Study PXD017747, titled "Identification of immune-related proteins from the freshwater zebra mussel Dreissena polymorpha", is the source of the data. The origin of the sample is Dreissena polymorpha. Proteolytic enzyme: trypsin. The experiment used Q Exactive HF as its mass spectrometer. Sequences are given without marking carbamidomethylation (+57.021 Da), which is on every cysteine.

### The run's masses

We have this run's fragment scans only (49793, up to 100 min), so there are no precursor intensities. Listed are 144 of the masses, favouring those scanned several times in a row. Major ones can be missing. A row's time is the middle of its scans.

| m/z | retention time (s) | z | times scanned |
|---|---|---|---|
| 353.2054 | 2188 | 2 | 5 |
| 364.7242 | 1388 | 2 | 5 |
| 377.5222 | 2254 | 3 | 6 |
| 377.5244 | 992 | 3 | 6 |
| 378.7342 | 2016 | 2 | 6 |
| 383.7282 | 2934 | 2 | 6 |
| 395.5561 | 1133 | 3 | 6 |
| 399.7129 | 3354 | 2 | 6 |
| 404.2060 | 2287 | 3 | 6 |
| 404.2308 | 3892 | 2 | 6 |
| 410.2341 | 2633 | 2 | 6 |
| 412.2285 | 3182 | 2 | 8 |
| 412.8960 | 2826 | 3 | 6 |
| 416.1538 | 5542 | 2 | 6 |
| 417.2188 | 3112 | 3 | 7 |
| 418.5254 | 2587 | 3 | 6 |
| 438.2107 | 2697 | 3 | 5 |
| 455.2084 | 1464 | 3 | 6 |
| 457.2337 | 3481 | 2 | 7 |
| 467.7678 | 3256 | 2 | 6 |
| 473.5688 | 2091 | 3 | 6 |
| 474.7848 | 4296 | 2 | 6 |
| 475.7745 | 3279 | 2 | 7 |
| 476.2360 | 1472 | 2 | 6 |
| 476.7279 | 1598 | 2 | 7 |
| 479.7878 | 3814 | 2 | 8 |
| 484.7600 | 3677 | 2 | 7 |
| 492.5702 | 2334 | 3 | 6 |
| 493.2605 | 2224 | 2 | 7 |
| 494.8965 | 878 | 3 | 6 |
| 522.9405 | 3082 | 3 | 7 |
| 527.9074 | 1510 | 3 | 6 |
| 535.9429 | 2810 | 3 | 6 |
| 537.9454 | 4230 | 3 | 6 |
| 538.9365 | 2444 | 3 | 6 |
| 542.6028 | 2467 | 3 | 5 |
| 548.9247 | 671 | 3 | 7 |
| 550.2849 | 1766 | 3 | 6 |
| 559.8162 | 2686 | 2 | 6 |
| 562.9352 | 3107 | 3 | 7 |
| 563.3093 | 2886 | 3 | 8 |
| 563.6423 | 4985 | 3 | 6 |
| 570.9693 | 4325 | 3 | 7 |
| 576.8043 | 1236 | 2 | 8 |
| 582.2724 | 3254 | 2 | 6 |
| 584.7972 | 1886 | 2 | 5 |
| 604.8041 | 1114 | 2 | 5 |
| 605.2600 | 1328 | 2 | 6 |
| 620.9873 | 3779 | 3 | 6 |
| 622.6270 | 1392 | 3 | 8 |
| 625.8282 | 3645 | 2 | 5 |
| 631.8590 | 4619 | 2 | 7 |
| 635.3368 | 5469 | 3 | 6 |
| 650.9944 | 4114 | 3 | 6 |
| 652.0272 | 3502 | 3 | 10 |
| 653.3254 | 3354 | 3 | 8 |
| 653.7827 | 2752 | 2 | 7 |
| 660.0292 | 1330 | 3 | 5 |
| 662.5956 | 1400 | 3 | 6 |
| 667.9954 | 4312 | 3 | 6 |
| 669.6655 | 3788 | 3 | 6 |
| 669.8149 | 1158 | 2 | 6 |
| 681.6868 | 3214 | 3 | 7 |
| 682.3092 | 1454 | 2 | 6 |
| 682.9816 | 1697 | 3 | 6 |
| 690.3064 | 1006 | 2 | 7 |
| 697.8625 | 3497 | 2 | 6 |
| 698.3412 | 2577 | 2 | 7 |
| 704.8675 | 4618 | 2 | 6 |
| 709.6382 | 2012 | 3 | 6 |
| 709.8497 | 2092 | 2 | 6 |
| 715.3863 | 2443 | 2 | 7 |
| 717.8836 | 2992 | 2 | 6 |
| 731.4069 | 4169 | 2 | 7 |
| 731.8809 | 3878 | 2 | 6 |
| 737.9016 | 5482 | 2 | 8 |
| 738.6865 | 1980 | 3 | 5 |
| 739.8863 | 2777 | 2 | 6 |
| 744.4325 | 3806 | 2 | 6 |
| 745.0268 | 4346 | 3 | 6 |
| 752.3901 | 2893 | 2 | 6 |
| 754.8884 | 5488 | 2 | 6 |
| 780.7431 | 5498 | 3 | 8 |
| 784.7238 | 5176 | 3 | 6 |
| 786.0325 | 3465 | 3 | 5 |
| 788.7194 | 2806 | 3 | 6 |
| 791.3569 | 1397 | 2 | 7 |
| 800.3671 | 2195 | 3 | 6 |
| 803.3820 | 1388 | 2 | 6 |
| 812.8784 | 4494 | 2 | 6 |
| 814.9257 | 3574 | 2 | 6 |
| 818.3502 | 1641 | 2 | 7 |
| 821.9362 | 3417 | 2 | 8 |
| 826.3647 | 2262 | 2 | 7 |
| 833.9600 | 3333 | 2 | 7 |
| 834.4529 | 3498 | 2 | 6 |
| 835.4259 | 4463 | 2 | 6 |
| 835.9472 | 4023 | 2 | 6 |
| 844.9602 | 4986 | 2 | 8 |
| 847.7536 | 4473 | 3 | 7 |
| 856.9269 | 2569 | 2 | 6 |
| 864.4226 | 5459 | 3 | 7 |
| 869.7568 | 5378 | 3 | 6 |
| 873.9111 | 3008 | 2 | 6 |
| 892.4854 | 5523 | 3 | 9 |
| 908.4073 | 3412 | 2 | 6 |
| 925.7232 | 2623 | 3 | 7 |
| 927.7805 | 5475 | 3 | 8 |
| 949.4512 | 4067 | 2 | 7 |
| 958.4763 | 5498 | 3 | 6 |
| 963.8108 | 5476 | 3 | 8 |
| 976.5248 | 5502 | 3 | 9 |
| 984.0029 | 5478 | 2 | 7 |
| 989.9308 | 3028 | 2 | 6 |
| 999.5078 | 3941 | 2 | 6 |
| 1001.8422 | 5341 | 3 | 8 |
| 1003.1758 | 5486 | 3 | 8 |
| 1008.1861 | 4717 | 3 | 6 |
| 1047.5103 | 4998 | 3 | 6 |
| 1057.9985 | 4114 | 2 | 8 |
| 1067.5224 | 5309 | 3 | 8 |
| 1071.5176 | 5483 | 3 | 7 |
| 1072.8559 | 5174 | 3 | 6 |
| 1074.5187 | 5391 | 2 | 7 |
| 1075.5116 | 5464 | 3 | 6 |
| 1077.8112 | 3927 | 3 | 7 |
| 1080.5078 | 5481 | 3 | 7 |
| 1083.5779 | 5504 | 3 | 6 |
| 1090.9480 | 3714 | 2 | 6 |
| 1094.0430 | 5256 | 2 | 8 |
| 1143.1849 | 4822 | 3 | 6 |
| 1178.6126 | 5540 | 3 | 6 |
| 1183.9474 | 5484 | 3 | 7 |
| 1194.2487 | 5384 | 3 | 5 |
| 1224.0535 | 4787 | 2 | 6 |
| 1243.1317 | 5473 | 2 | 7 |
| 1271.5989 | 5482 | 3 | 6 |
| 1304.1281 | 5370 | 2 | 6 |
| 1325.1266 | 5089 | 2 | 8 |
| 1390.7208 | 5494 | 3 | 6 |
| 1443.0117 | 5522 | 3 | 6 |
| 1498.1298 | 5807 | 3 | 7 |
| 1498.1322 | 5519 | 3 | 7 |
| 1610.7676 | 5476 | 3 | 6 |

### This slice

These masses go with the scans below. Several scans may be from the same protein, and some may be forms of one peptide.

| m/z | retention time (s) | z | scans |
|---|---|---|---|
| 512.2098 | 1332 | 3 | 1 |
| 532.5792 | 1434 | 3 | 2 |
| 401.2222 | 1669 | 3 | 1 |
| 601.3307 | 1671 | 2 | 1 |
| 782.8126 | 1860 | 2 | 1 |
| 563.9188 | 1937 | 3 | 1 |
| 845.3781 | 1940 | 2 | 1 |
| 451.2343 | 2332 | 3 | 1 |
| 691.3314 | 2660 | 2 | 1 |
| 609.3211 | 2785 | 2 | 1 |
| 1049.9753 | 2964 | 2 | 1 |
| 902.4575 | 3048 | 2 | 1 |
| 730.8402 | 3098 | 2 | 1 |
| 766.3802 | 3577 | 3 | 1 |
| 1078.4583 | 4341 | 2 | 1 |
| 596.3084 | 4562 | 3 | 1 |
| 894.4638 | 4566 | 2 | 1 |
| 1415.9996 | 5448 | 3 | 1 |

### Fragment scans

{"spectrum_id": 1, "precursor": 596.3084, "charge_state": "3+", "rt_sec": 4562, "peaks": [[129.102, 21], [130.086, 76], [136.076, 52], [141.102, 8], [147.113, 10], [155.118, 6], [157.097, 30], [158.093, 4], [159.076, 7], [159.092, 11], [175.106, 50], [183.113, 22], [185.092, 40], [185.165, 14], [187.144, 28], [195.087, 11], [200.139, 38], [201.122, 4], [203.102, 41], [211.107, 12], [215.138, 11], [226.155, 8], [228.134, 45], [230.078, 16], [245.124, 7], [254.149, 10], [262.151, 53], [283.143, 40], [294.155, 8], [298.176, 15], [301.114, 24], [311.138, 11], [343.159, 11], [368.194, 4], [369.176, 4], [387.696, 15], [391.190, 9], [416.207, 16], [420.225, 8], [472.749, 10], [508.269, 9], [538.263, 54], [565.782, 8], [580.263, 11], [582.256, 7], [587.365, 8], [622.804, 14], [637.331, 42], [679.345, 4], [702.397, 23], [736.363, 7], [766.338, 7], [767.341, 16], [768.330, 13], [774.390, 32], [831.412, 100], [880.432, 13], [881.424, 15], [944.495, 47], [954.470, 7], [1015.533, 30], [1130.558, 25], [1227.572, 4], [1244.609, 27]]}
First choice: TTLNLNDALGHVFESR
Confidence in the match: confident
Alternatives: nothing close
Matched peaks: 158.093 = y1-NH3+ | 175.106 = a2+ | 185.092 = b2-H2O+ | 187.144 = int(TL-CO) | 195.087 = int(GH) | 200.139 = int(LN-CO) | 203.102 = b2+ | 215.138 = int(TL) | 228.134 = int(LN) | 230.078 = int(ND) | 245.124 = y2-NH3+ | 262.151 = y2+ | 294.155 = int(GHV) | 298.176 = b3-H2O+ | 301.114 = int(NDA) | 343.159 = int(LND) | 387.696 = y6++ | 391.190 = y3+ | 416.207 = y7++ | 472.749 = y8++ | 508.269 = y9++ | 538.263 = y4+ | 565.782 = y10++ | 622.804 = y11++ | 637.331 = y5+ | 679.345 = y12++ | 736.363 = y13++ | 774.390 = y6+ | 831.412 = y7+ | 944.495 = y8+ | 1015.533 = y9+ | 1130.558 = y10+ | 1227.572 = y11-NH3+ | 1244.609 = y11+

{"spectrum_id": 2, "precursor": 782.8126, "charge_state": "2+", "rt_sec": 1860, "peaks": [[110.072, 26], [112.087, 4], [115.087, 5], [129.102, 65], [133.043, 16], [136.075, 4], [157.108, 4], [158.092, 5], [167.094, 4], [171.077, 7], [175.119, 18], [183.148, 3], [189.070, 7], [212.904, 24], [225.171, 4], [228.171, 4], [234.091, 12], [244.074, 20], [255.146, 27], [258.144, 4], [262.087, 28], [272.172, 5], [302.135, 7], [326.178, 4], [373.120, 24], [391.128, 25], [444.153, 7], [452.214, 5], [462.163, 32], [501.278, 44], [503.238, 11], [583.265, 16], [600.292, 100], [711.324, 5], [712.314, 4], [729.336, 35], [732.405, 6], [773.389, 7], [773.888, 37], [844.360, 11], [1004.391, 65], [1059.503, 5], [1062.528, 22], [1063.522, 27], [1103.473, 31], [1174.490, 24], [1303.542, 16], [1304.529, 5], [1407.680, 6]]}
First choice: CTEAVCDEPPCAR
Confidence in the match: confident
Alternatives: nothing close
Matched peaks: 112.087 = R-NH3 immonium | 133.043 = a1+ | 157.108 = y1-H2O+ | 158.092 = y1-NH3+ | 175.119 = y1+ | 234.091 = a2+ | 244.074 = b2-H2O+ | 262.087 = b2+ | 302.135 = int(TEA) | 373.120 = b3-H2O+ | 391.128 = b3+ | 444.153 = b4-H2O+ | 462.163 = b4+ | 503.238 = y4+ | 583.265 = y5-NH3+ | 600.292 = y5+ | 711.324 = y6-H2O+ | 712.314 = y6-NH3+ | 729.336 = y6+ | 844.360 = y7+ | 1004.391 = y8+ | 1103.473 = y9+ | 1174.490 = y10+ | 1303.542 = y11+

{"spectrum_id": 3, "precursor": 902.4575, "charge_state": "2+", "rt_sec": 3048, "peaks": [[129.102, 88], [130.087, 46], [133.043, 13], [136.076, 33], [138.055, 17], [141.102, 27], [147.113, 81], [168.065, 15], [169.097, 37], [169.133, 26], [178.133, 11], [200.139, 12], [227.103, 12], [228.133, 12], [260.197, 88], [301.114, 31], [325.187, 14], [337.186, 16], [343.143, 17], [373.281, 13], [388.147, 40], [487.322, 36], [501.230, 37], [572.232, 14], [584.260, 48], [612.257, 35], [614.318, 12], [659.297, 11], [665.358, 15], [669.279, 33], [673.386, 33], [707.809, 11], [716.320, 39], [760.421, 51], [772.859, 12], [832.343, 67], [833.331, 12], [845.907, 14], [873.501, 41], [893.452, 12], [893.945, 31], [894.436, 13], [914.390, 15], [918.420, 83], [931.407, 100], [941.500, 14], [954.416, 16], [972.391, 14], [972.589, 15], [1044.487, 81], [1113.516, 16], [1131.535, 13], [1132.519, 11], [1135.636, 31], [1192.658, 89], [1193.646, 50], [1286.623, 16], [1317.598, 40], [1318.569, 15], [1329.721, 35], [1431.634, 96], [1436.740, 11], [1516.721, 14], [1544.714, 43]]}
First choice: ISCNHGYVLSGENIIK
Confidence in the match: confident
Alternatives: nothing close
Matched peaks: 129.102 = y1-H2O+ | 130.087 = y1-NH3+ | 133.043 = C(cam) immonium | 136.076 = Y immonium | 147.113 = y1+ | 200.139 = int(NI-CO) | 228.133 = int(NI) | 260.197 = y2+ | 301.114 = int(GEN) | 343.143 = b3-H2O+ | 373.281 = y3+ | 388.147 = int(SGEN) | 487.322 = y4+ | 584.260 = a5+ | 612.257 = b5+ | 659.297 = b12++ | 665.358 = y12++ | 669.279 = b6+ | 673.386 = y6+ | 707.809 = b13-NH3++ | 716.320 = b13++ | 760.421 = y7+ | 772.859 = b14++ | 832.343 = b7+ | 845.907 = y15++ | 873.501 = y8+ | 893.452 = parent-H2O++ | 893.945 = parent-NH3++ | 914.390 = b8-NH3+ | 931.407 = b8+ | 1044.487 = b9+ | 1113.516 = b10-H2O+ | 1131.535 = b10+ | 1135.636 = y10+ | 1192.658 = y11+ | 1317.598 = b12+ | 1329.721 = y12+ | 1431.634 = b13+ | 1516.721 = a14+ | 1544.714 = b14+

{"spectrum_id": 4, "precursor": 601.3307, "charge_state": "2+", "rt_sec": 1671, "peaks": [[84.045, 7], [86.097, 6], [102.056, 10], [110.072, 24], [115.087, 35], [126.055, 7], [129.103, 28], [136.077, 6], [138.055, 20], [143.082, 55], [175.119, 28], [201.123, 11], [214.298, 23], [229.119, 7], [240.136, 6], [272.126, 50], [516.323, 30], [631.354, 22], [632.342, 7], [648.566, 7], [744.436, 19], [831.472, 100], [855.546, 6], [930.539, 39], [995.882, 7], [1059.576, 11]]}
First choice: AAEVSLDNKVR
Confidence in the match: confident
Alternatives: nothing close
Matched peaks: 84.045 = E-H2O immonium | 86.097 = L/I immonium | 102.056 = E immonium | 115.087 = a2+ | 143.082 = b2+ | 175.119 = y1+ | 201.123 = int(SL) | 229.119 = int(EV) | 272.126 = b3+ | 516.323 = y4+ | 631.354 = y5+ | 744.436 = y6+ | 831.472 = y7+ | 930.539 = y8+ | 1059.576 = y9+

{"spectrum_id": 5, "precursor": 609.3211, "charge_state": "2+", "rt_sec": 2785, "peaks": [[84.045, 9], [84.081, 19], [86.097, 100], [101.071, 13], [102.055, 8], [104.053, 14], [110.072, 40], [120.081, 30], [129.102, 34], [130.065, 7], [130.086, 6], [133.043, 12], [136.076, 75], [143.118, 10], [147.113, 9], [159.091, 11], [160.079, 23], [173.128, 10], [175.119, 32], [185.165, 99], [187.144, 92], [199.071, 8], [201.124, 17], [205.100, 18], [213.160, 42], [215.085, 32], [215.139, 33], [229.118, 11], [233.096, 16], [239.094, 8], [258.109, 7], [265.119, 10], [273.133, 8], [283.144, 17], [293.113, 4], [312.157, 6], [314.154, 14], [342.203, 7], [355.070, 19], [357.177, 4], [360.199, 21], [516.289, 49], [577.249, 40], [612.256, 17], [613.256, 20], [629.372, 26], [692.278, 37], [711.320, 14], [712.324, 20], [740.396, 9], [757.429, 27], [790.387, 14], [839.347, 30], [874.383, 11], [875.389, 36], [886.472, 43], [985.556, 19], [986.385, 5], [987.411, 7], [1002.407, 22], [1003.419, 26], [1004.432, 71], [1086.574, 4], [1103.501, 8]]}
First choice: MTVEQIGVGQR
Confidence in the match: confident
Alternatives: nothing close
Matched peaks: 84.045 = E-H2O immonium | 86.097 = L/I immonium | 101.071 = Q immonium | 102.055 = E immonium | 104.053 = M immonium | 175.119 = y1+ | 205.100 = a2+ | 215.085 = b2-H2O+ | 233.096 = b2+ | 314.154 = b3-H2O+ | 357.177 = int(VEQ) | 360.199 = y3+ | 516.289 = y5+ | 629.372 = y6+ | 757.429 = y7+ | 886.472 = y8+
Another precursor seems to contribute: LVEYVCNYR (2+, m/z 608.29): 213.160 = b2+ | 342.203 = b3+ | 612.256 = y4+ | 711.320 = y5+ | 874.383 = y6+

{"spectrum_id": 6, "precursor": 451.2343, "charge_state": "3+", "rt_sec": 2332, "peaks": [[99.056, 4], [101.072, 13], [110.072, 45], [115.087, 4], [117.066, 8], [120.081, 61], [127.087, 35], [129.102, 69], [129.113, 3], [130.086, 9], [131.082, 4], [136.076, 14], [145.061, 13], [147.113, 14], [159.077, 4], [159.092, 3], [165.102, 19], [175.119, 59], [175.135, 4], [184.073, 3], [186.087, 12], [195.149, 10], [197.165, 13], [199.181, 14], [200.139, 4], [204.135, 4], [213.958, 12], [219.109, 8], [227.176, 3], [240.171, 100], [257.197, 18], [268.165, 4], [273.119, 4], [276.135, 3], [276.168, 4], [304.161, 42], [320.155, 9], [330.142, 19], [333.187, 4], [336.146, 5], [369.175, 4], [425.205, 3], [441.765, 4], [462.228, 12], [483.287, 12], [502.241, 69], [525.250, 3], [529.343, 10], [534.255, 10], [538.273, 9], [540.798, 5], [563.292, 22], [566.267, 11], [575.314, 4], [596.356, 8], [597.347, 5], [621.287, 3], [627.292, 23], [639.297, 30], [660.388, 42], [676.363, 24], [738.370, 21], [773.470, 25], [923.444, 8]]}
First choice: unidentified

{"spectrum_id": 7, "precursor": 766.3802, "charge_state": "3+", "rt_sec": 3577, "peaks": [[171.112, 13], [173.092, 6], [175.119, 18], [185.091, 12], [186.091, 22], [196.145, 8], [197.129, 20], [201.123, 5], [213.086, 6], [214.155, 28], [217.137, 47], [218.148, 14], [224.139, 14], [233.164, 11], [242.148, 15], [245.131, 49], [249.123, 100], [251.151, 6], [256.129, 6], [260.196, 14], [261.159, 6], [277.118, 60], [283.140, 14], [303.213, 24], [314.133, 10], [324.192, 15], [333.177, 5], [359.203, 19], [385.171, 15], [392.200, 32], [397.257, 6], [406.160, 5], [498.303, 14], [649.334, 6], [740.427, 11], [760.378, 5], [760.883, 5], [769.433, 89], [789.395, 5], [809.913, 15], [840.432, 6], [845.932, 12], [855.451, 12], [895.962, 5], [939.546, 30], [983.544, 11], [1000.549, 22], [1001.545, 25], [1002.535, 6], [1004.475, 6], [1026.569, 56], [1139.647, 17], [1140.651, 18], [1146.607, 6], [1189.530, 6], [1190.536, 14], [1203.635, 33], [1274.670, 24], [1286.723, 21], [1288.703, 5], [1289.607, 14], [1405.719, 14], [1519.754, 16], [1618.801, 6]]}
First choice: FEETTAVNMAGYKDLETHLK
Confidence in the match: fairly confident
Alternatives: nothing close
Matched peaks: 249.123 = a2+ | 260.196 = y2+ | 277.118 = b2+ | 397.257 = y3+ | 406.160 = b3+ | 498.303 = y4+ | 740.427 = y6+ | 760.378 = y13++ | 760.883 = y13++ iso1 | 809.913 = y14++ | 855.451 = y7+ | 895.962 = y16++ | 983.544 = y8+ | 1146.607 = y9+ | 1203.635 = y10+ | 1274.670 = y11+ | 1405.719 = y12+ | 1519.754 = y13+ | 1618.801 = y14+
Another precursor seems to contribute: MIFISGIPNAKPSR (2+, m/z 765.93): 175.119 = y1+ | 245.131 = b2+ | 359.203 = y3+ | 392.200 = b3+ | 649.334 = b6+ | 769.433 = y7+ | 1026.569 = y10+ | 1139.647 = y11+ | 1286.723 = y12+

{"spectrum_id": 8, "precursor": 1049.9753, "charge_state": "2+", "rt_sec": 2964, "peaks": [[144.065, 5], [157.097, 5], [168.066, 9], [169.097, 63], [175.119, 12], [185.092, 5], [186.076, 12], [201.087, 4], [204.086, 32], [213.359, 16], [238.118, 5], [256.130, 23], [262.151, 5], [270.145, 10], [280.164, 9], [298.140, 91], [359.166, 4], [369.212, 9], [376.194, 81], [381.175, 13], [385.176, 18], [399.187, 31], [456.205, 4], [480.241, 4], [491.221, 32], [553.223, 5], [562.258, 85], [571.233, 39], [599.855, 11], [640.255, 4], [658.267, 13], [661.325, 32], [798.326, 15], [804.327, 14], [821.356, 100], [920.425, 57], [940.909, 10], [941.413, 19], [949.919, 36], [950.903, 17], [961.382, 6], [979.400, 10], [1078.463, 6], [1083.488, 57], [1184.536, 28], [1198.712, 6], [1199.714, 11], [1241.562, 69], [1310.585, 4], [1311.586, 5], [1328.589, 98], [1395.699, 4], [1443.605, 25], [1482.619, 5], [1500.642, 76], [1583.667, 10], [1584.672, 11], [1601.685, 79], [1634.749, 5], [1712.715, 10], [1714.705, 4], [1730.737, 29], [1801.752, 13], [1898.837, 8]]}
First choice: ISPAETGDSGTYVCVADNSR
Confidence in the match: confident
Alternatives: nothing close
Matched peaks: 157.097 = int(SP-CO) | 169.097 = int(PA) | 175.119 = y1+ | 185.092 = int(SP) | 201.087 = int(AE) | 238.118 = int(SPA-H2O) | 256.130 = int(SPA) | 262.151 = y2+ | 280.164 = b3-H2O+ | 298.140 = int(PAE) | 359.166 = y3-NH3+ | 369.212 = b4+ | 376.194 = y3+ | 399.187 = int(PAET) | 480.241 = b5-H2O+ | 491.221 = y4+ | 562.258 = y5+ | 571.233 = int(PAETGD) | 661.325 = y6+ | 804.327 = y7-NH3+ | 821.356 = y7+ | 920.425 = y8+ | 940.909 = y18-H2O++ | 941.413 = y18-H2O++ iso1 | 949.919 = y18++ | 1083.488 = y9+ | 1184.536 = y10+ | 1241.562 = y11+ | 1310.585 = y12-H2O+ | 1311.586 = y12-H2O+ iso1 | 1328.589 = y12+ | 1443.605 = y13+ | 1482.619 = y14-H2O+ | 1500.642 = y14+ | 1583.667 = y15-H2O+ | 1584.672 = y15-NH3+ | 1601.685 = y15+ | 1712.715 = y16-H2O+ | 1730.737 = y16+ | 1801.752 = y17+ | 1898.837 = y18+

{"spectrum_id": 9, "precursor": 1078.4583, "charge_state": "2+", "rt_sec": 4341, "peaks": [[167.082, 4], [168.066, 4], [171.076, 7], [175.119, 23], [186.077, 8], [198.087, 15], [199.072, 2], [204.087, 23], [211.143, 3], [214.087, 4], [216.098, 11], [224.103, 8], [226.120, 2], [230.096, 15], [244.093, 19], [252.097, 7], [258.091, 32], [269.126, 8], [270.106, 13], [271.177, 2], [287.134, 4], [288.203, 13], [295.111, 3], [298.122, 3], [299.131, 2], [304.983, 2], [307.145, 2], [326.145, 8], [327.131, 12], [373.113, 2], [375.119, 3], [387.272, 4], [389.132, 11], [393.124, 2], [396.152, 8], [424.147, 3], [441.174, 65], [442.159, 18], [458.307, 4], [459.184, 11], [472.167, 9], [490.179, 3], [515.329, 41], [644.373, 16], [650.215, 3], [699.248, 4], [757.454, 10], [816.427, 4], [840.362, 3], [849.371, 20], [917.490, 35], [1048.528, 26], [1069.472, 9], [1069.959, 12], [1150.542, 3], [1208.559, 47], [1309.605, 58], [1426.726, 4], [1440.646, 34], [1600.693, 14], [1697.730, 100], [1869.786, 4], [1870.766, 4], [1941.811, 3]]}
First choice: QSAGDPCMTCMCLEGAVLR
Confidence in the match: confident
Alternatives: nothing close
Matched peaks: 175.119 = y1+ | 198.087 = b2-H2O+ | 199.072 = b2-NH3+ | 216.098 = b2+ | 230.096 = int(PC-CO) | 244.093 = int(AGD) | 258.091 = int(PC) | 269.126 = b3-H2O+ | 270.106 = b3-NH3+ | 271.177 = y2-NH3+ | 287.134 = b3+ | 288.203 = y2+ | 326.145 = b4-H2O+ | 327.131 = b4-NH3+ | 375.119 = int(CMT-H2O) | 387.272 = y3+ | 389.132 = int(PCM) | 393.124 = int(CMT) | 441.174 = b5-H2O+ | 442.159 = b5-NH3+ | 458.307 = y4+ | 459.184 = b5+ | 490.179 = int(PCMT) | 515.329 = y5+ | 644.373 = y6+ | 757.454 = y7+ | 840.362 = y14-H2O++ | 849.371 = y14++ | 917.490 = y8+ | 1048.528 = y9+ | 1208.559 = y10+ | 1309.605 = y11+ | 1440.646 = y12+ | 1697.730 = y14+ | 1869.786 = y16+

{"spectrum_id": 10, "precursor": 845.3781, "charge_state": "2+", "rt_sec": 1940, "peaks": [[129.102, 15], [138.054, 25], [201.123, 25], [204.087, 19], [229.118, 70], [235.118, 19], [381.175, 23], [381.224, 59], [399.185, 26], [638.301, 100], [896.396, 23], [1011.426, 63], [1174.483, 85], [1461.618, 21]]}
First choice: VETSVYDEEPCPHK
Confidence in the match: fairly confident
Alternatives: nothing close
Matched peaks: 129.102 = y1-H2O+ | 201.123 = a2+ | 229.118 = b2+ | 235.118 = int(PH) | 381.224 = y3+ | 399.185 = b4-H2O+ | 638.301 = y5+ | 896.396 = y7+ | 1011.426 = y8+ | 1174.483 = y9+ | 1461.618 = y12+

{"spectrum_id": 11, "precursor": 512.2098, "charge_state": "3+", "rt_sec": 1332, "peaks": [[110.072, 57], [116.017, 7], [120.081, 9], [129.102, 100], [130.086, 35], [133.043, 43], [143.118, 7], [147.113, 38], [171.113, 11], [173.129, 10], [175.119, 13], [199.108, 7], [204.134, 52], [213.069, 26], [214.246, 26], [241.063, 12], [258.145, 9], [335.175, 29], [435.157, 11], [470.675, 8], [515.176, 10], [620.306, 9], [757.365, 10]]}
First choice: CPEETCHDAVMGK at M+1
Confidence in the match: confident
Alternatives: nothing close
Matched peaks: 110.072 = H immonium | 129.102 = y1-H2O+ | 130.086 = y1-NH3+ | 133.043 = a1+ | 143.118 = int(AV-CO) | 147.113 = y1+ | 171.113 = int(AV) | 204.134 = y2+ | 335.175 = y3+ | 515.176 = b8++ | 620.306 = y6+ | 757.365 = y7+

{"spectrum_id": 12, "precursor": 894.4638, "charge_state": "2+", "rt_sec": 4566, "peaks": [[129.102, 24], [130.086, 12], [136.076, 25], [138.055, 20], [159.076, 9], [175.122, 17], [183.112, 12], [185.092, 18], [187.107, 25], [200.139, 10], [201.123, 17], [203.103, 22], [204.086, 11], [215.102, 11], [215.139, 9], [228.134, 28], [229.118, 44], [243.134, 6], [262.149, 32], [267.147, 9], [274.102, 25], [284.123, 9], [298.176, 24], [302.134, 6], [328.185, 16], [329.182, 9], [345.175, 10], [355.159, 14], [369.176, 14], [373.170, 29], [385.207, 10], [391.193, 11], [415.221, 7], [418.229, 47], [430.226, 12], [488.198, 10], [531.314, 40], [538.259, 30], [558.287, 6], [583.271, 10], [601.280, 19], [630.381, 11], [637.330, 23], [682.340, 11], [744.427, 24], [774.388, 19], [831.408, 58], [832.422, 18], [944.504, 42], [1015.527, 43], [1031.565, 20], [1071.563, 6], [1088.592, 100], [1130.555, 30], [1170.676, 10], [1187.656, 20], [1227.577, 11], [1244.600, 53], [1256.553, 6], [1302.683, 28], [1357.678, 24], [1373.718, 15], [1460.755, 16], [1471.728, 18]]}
First choice: TTLNLNDALGHVFESR at M+1
Confidence in the match: confident
Alternatives: nothing close
Matched peaks: 175.122 = y1+ | 185.092 = b2-H2O+ | 203.103 = b2+ | 262.149 = y2+ | 298.176 = b3-H2O+ | 329.182 = int(TLN) | 391.193 = y3+ | 430.226 = b4+ | 538.259 = y4+ | 637.330 = y5+ | 774.388 = y6+ | 831.408 = y7+ | 944.504 = y8+ | 1015.527 = y9+ | 1130.555 = y10+ | 1227.577 = y11-NH3+ | 1244.600 = y11+ | 1357.678 = y12+ | 1471.728 = y13+

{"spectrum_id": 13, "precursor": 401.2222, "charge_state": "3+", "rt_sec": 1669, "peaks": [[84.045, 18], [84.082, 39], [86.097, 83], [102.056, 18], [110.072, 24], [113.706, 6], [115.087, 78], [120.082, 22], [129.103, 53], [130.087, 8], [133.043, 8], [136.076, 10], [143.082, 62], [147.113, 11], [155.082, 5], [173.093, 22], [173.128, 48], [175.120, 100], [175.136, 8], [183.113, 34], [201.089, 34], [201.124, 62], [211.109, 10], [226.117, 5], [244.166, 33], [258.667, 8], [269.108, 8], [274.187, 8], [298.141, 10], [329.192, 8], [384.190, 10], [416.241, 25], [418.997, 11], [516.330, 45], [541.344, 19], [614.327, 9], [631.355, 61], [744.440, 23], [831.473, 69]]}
Same neutral mass as scan 4, in a different charge state and at about the same time. Recurring here: that scan's b2+, y1+, y4+, y5+, y6+ and y7+.
First choice: AAEVSLDNKVR
Confidence in the match: confident
Alternatives: nothing close
Matched peaks: 84.045 = E-H2O immonium | 84.082 = K-NH3 immonium | 86.097 = L/I immonium | 102.056 = E immonium | 115.087 = a2+ | 143.082 = b2+ | 173.093 = int(AE-CO) | 173.128 = int(SL-CO) | 175.120 = y1+ | 183.113 = int(SL-H2O) | 201.089 = int(AE) | 201.124 = int(SL) | 258.667 = y4++ | 274.187 = y2+ | 416.241 = y7++ | 516.330 = y4+ | 614.327 = y5-NH3+ | 631.355 = y5+ | 744.440 = y6+ | 831.473 = y7+

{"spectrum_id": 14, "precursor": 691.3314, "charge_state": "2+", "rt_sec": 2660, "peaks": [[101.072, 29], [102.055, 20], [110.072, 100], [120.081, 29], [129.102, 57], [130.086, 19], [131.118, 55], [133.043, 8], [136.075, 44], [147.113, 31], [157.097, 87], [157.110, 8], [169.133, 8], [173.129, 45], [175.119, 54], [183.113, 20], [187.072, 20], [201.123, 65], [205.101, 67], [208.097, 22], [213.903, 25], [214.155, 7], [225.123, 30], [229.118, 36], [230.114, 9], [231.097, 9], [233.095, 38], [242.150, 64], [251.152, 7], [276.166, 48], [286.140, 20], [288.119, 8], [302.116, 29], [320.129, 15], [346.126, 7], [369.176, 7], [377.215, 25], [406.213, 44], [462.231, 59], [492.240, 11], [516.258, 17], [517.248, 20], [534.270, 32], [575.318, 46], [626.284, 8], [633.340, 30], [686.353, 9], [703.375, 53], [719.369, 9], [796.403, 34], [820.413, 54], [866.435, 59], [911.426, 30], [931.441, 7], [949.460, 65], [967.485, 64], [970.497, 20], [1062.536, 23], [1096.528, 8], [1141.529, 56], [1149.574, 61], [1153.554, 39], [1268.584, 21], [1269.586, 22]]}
First choice: LDGETYQIGETR
Confidence in the match: confident
Alternatives: nothing close
Matched peaks: 101.072 = Q immonium | 102.055 = E immonium | 136.075 = Y immonium | 157.110 = y1-H2O+ | 175.119 = y1+ | 201.123 = a2+ | 229.118 = b2+ | 276.166 = y2+ | 286.140 = b3+ | 288.119 = int(GET) | 462.231 = y4+ | 575.318 = y5+ | 626.284 = y11-NH3++ | 686.353 = y6-NH3+ | 703.375 = y6+ | 866.435 = y7+ | 967.485 = y8+ | 1096.528 = y9+ | 1153.554 = y10+ | 1268.584 = y11+ | 1269.586 = y11+ iso1

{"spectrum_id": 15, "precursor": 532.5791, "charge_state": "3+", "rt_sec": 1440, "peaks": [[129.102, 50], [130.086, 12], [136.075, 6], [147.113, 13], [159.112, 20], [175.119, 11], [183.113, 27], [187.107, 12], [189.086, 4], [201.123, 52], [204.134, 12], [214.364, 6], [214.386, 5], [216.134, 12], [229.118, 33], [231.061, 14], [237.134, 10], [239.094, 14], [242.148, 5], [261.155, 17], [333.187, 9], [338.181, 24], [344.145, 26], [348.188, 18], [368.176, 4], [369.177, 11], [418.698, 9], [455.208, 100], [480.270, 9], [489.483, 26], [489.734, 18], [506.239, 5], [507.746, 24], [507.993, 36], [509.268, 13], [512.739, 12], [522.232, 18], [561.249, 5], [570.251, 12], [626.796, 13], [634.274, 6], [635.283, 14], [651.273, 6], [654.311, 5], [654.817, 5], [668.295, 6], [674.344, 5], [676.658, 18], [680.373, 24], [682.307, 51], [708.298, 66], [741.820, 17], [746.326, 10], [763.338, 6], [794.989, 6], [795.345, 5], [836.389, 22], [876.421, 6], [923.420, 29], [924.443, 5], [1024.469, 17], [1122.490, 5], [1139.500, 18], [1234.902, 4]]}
First choice: no peptide assigned

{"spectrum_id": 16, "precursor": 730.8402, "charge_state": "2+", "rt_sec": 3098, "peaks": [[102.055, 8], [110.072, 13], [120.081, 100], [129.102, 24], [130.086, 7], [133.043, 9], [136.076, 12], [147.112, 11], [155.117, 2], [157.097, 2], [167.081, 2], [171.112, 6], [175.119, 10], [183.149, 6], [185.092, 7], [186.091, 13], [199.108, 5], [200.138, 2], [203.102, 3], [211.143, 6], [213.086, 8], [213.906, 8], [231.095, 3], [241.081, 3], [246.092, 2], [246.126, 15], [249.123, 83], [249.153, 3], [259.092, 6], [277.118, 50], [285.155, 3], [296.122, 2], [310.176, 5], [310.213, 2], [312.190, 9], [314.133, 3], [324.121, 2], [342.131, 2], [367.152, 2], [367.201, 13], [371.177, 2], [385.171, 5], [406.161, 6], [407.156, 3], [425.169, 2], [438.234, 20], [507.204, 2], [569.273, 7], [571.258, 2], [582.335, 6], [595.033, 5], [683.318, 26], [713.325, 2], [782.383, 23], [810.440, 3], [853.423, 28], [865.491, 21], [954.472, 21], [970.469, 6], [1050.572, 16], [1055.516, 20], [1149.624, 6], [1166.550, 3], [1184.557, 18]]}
Relative to scan 7, this peptide measures about 836.45 Da lighter. The peaks in common include scan 7's b2+ and b3+. Moved by the same mass: scan 7's y12+ to 569.273 (y5+ here).
First choice: FEETTAVNMAGYK
Confidence in the match: confident
Alternatives: nothing close
Matched peaks: 102.055 = E immonium | 120.081 = F immonium | 129.102 = y1-H2O+ | 130.086 = y1-NH3+ | 136.076 = Y immonium | 147.112 = y1+ | 171.112 = int(AV) | 185.092 = int(TT-H2O) | 203.102 = int(TT) | 213.086 = int(ET-H2O) | 231.095 = int(ET) | 241.081 = int(EE-H2O) | 246.092 = int(NM) | 249.123 = a2+ | 259.092 = int(EE) | 277.118 = b2+ | 285.155 = int(AVN) | 310.176 = y2+ | 367.201 = y3+ | 406.161 = b3+ | 438.234 = y4+ | 507.204 = b4+ | 569.273 = y5+ | 683.318 = y6+ | 782.383 = y7+ | 853.423 = y8+ | 954.472 = y9+ | 1055.516 = y10+ | 1166.550 = y11-H2O+ | 1184.557 = y11+

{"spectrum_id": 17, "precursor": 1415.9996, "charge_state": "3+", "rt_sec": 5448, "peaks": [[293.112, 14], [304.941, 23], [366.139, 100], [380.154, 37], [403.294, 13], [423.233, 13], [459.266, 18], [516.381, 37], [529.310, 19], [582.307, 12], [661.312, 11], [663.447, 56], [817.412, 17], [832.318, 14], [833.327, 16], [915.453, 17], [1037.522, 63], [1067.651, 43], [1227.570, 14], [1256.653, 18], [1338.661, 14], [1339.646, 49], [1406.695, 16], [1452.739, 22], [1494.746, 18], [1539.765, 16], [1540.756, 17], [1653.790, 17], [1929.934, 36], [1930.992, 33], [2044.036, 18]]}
First choice: unassigned

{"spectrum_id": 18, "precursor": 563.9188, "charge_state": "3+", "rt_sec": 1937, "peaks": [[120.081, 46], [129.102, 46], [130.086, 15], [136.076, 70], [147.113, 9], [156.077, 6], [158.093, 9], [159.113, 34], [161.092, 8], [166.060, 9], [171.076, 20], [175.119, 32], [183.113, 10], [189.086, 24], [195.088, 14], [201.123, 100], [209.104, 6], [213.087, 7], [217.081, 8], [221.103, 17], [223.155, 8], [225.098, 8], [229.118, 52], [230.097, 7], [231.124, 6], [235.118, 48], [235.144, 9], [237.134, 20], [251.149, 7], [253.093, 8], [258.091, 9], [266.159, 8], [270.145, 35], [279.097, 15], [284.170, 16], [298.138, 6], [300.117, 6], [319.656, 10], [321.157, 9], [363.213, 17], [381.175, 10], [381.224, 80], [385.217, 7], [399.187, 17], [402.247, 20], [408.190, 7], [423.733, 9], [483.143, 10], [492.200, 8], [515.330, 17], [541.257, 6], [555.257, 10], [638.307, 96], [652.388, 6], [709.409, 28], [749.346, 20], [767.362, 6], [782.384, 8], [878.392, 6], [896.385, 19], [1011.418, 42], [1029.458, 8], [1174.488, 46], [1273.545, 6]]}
The same neutral mass as scan 10, in a different charge state and at about the same time. Shared peaks include scan 10's b2+, y3+, y5+, y7+, y8+ and y9+.
First choice: VETSVYDEEPCPHK
Confidence in the match: confident
Alternatives: nothing close
Matched peaks: 129.102 = y1-H2O+ | 130.086 = y1-NH3+ | 136.076 = Y immonium | 147.113 = y1+ | 161.092 = int(TS-CO) | 171.076 = int(TS-H2O) | 189.086 = int(TS) | 201.123 = a2+ | 229.118 = b2+ | 230.097 = int(PC-CO) | 235.118 = int(PH) | 258.091 = int(PC) | 266.159 = y2-H2O+ | 279.097 = int(YD) | 284.170 = y2+ | 319.656 = y5++ | 363.213 = y3-H2O+ | 381.224 = y3+ | 399.187 = b4-H2O+ | 492.200 = int(PCPH) | 541.257 = y4+ | 638.307 = y5+ | 749.346 = y6-H2O+ | 767.362 = y6+ | 878.392 = y7-H2O+ | 896.385 = y7+ | 1011.418 = y8+ | 1174.488 = y9+ | 1273.545 = y10+

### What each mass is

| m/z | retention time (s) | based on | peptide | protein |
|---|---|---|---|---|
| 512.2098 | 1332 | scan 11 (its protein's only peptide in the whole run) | CPEETCHDAVMGK at M+1 | VWFC domain-containing protein (A0A9D4CCS6) (rests on one peptide) |
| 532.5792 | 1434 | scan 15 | unlabelled | - |
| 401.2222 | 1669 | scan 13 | AAEVSLDNKVR | Uncharacterized protein (A0A9D4BI20) |
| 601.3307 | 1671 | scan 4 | AAEVSLDNKVR | Uncharacterized protein (A0A9D4BI20) |
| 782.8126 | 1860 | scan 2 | CTEAVCDEPPCAR | Uncharacterized protein (A0A9D4BI20) |
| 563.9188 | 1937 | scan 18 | VETSVYDEEPCPHK | Uncharacterized protein (A0A9D4BI20) |
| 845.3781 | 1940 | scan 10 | VETSVYDEEPCPHK | Uncharacterized protein (A0A9D4BI20) |
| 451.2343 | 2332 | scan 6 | unlabelled | - |
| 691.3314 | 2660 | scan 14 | LDGETYQIGETR | Uncharacterized protein (A0A9D4BI20) |
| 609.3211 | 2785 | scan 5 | MTVEQIGVGQR | Sushi domain-containing protein (A0A9D4CB96) |
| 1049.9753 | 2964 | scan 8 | ISPAETGDSGTYVCVADNSR | Uncharacterized protein (A0A9D4BI20) |
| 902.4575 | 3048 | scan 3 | ISCNHGYVLSGENIIK | Sushi domain-containing protein (A0A9D4CB96) |
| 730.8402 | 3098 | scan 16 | FEETTAVNMAGYK | Sushi domain-containing protein (A0A9D4CB96) |
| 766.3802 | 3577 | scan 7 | FEETTAVNMAGYKDLETHLK | Sushi domain-containing protein (A0A9D4CB96) |
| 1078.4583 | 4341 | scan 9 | QSAGDPCMTCMCLEGAVLR | Uncharacterized protein (A0A9D4BI20) |
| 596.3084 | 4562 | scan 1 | TTLNLNDALGHVFESR | Uncharacterized protein (A0A9D4BI20) |
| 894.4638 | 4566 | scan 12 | TTLNLNDALGHVFESR at M+1 | Uncharacterized protein (A0A9D4BI20) |
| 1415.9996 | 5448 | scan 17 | unlabelled | - |

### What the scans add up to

- Scans 1, 2, 4, 8, 9, 10, 12, 13, 14 and 18: 7 peptides of Uncharacterized protein (DPMN_083226, A0A9D4BI20). These scans cover residues 192-211, 233-263, 412-424, 630-656 and 691-704 of its 741 residues.
- Scans 3, 5, 7 and 16: 4 peptides of Sushi domain-containing protein (DPMN_063350, A0A9D4CB96). These scans cover residues 58-68, 261-280 and 308-323 of its 553 residues.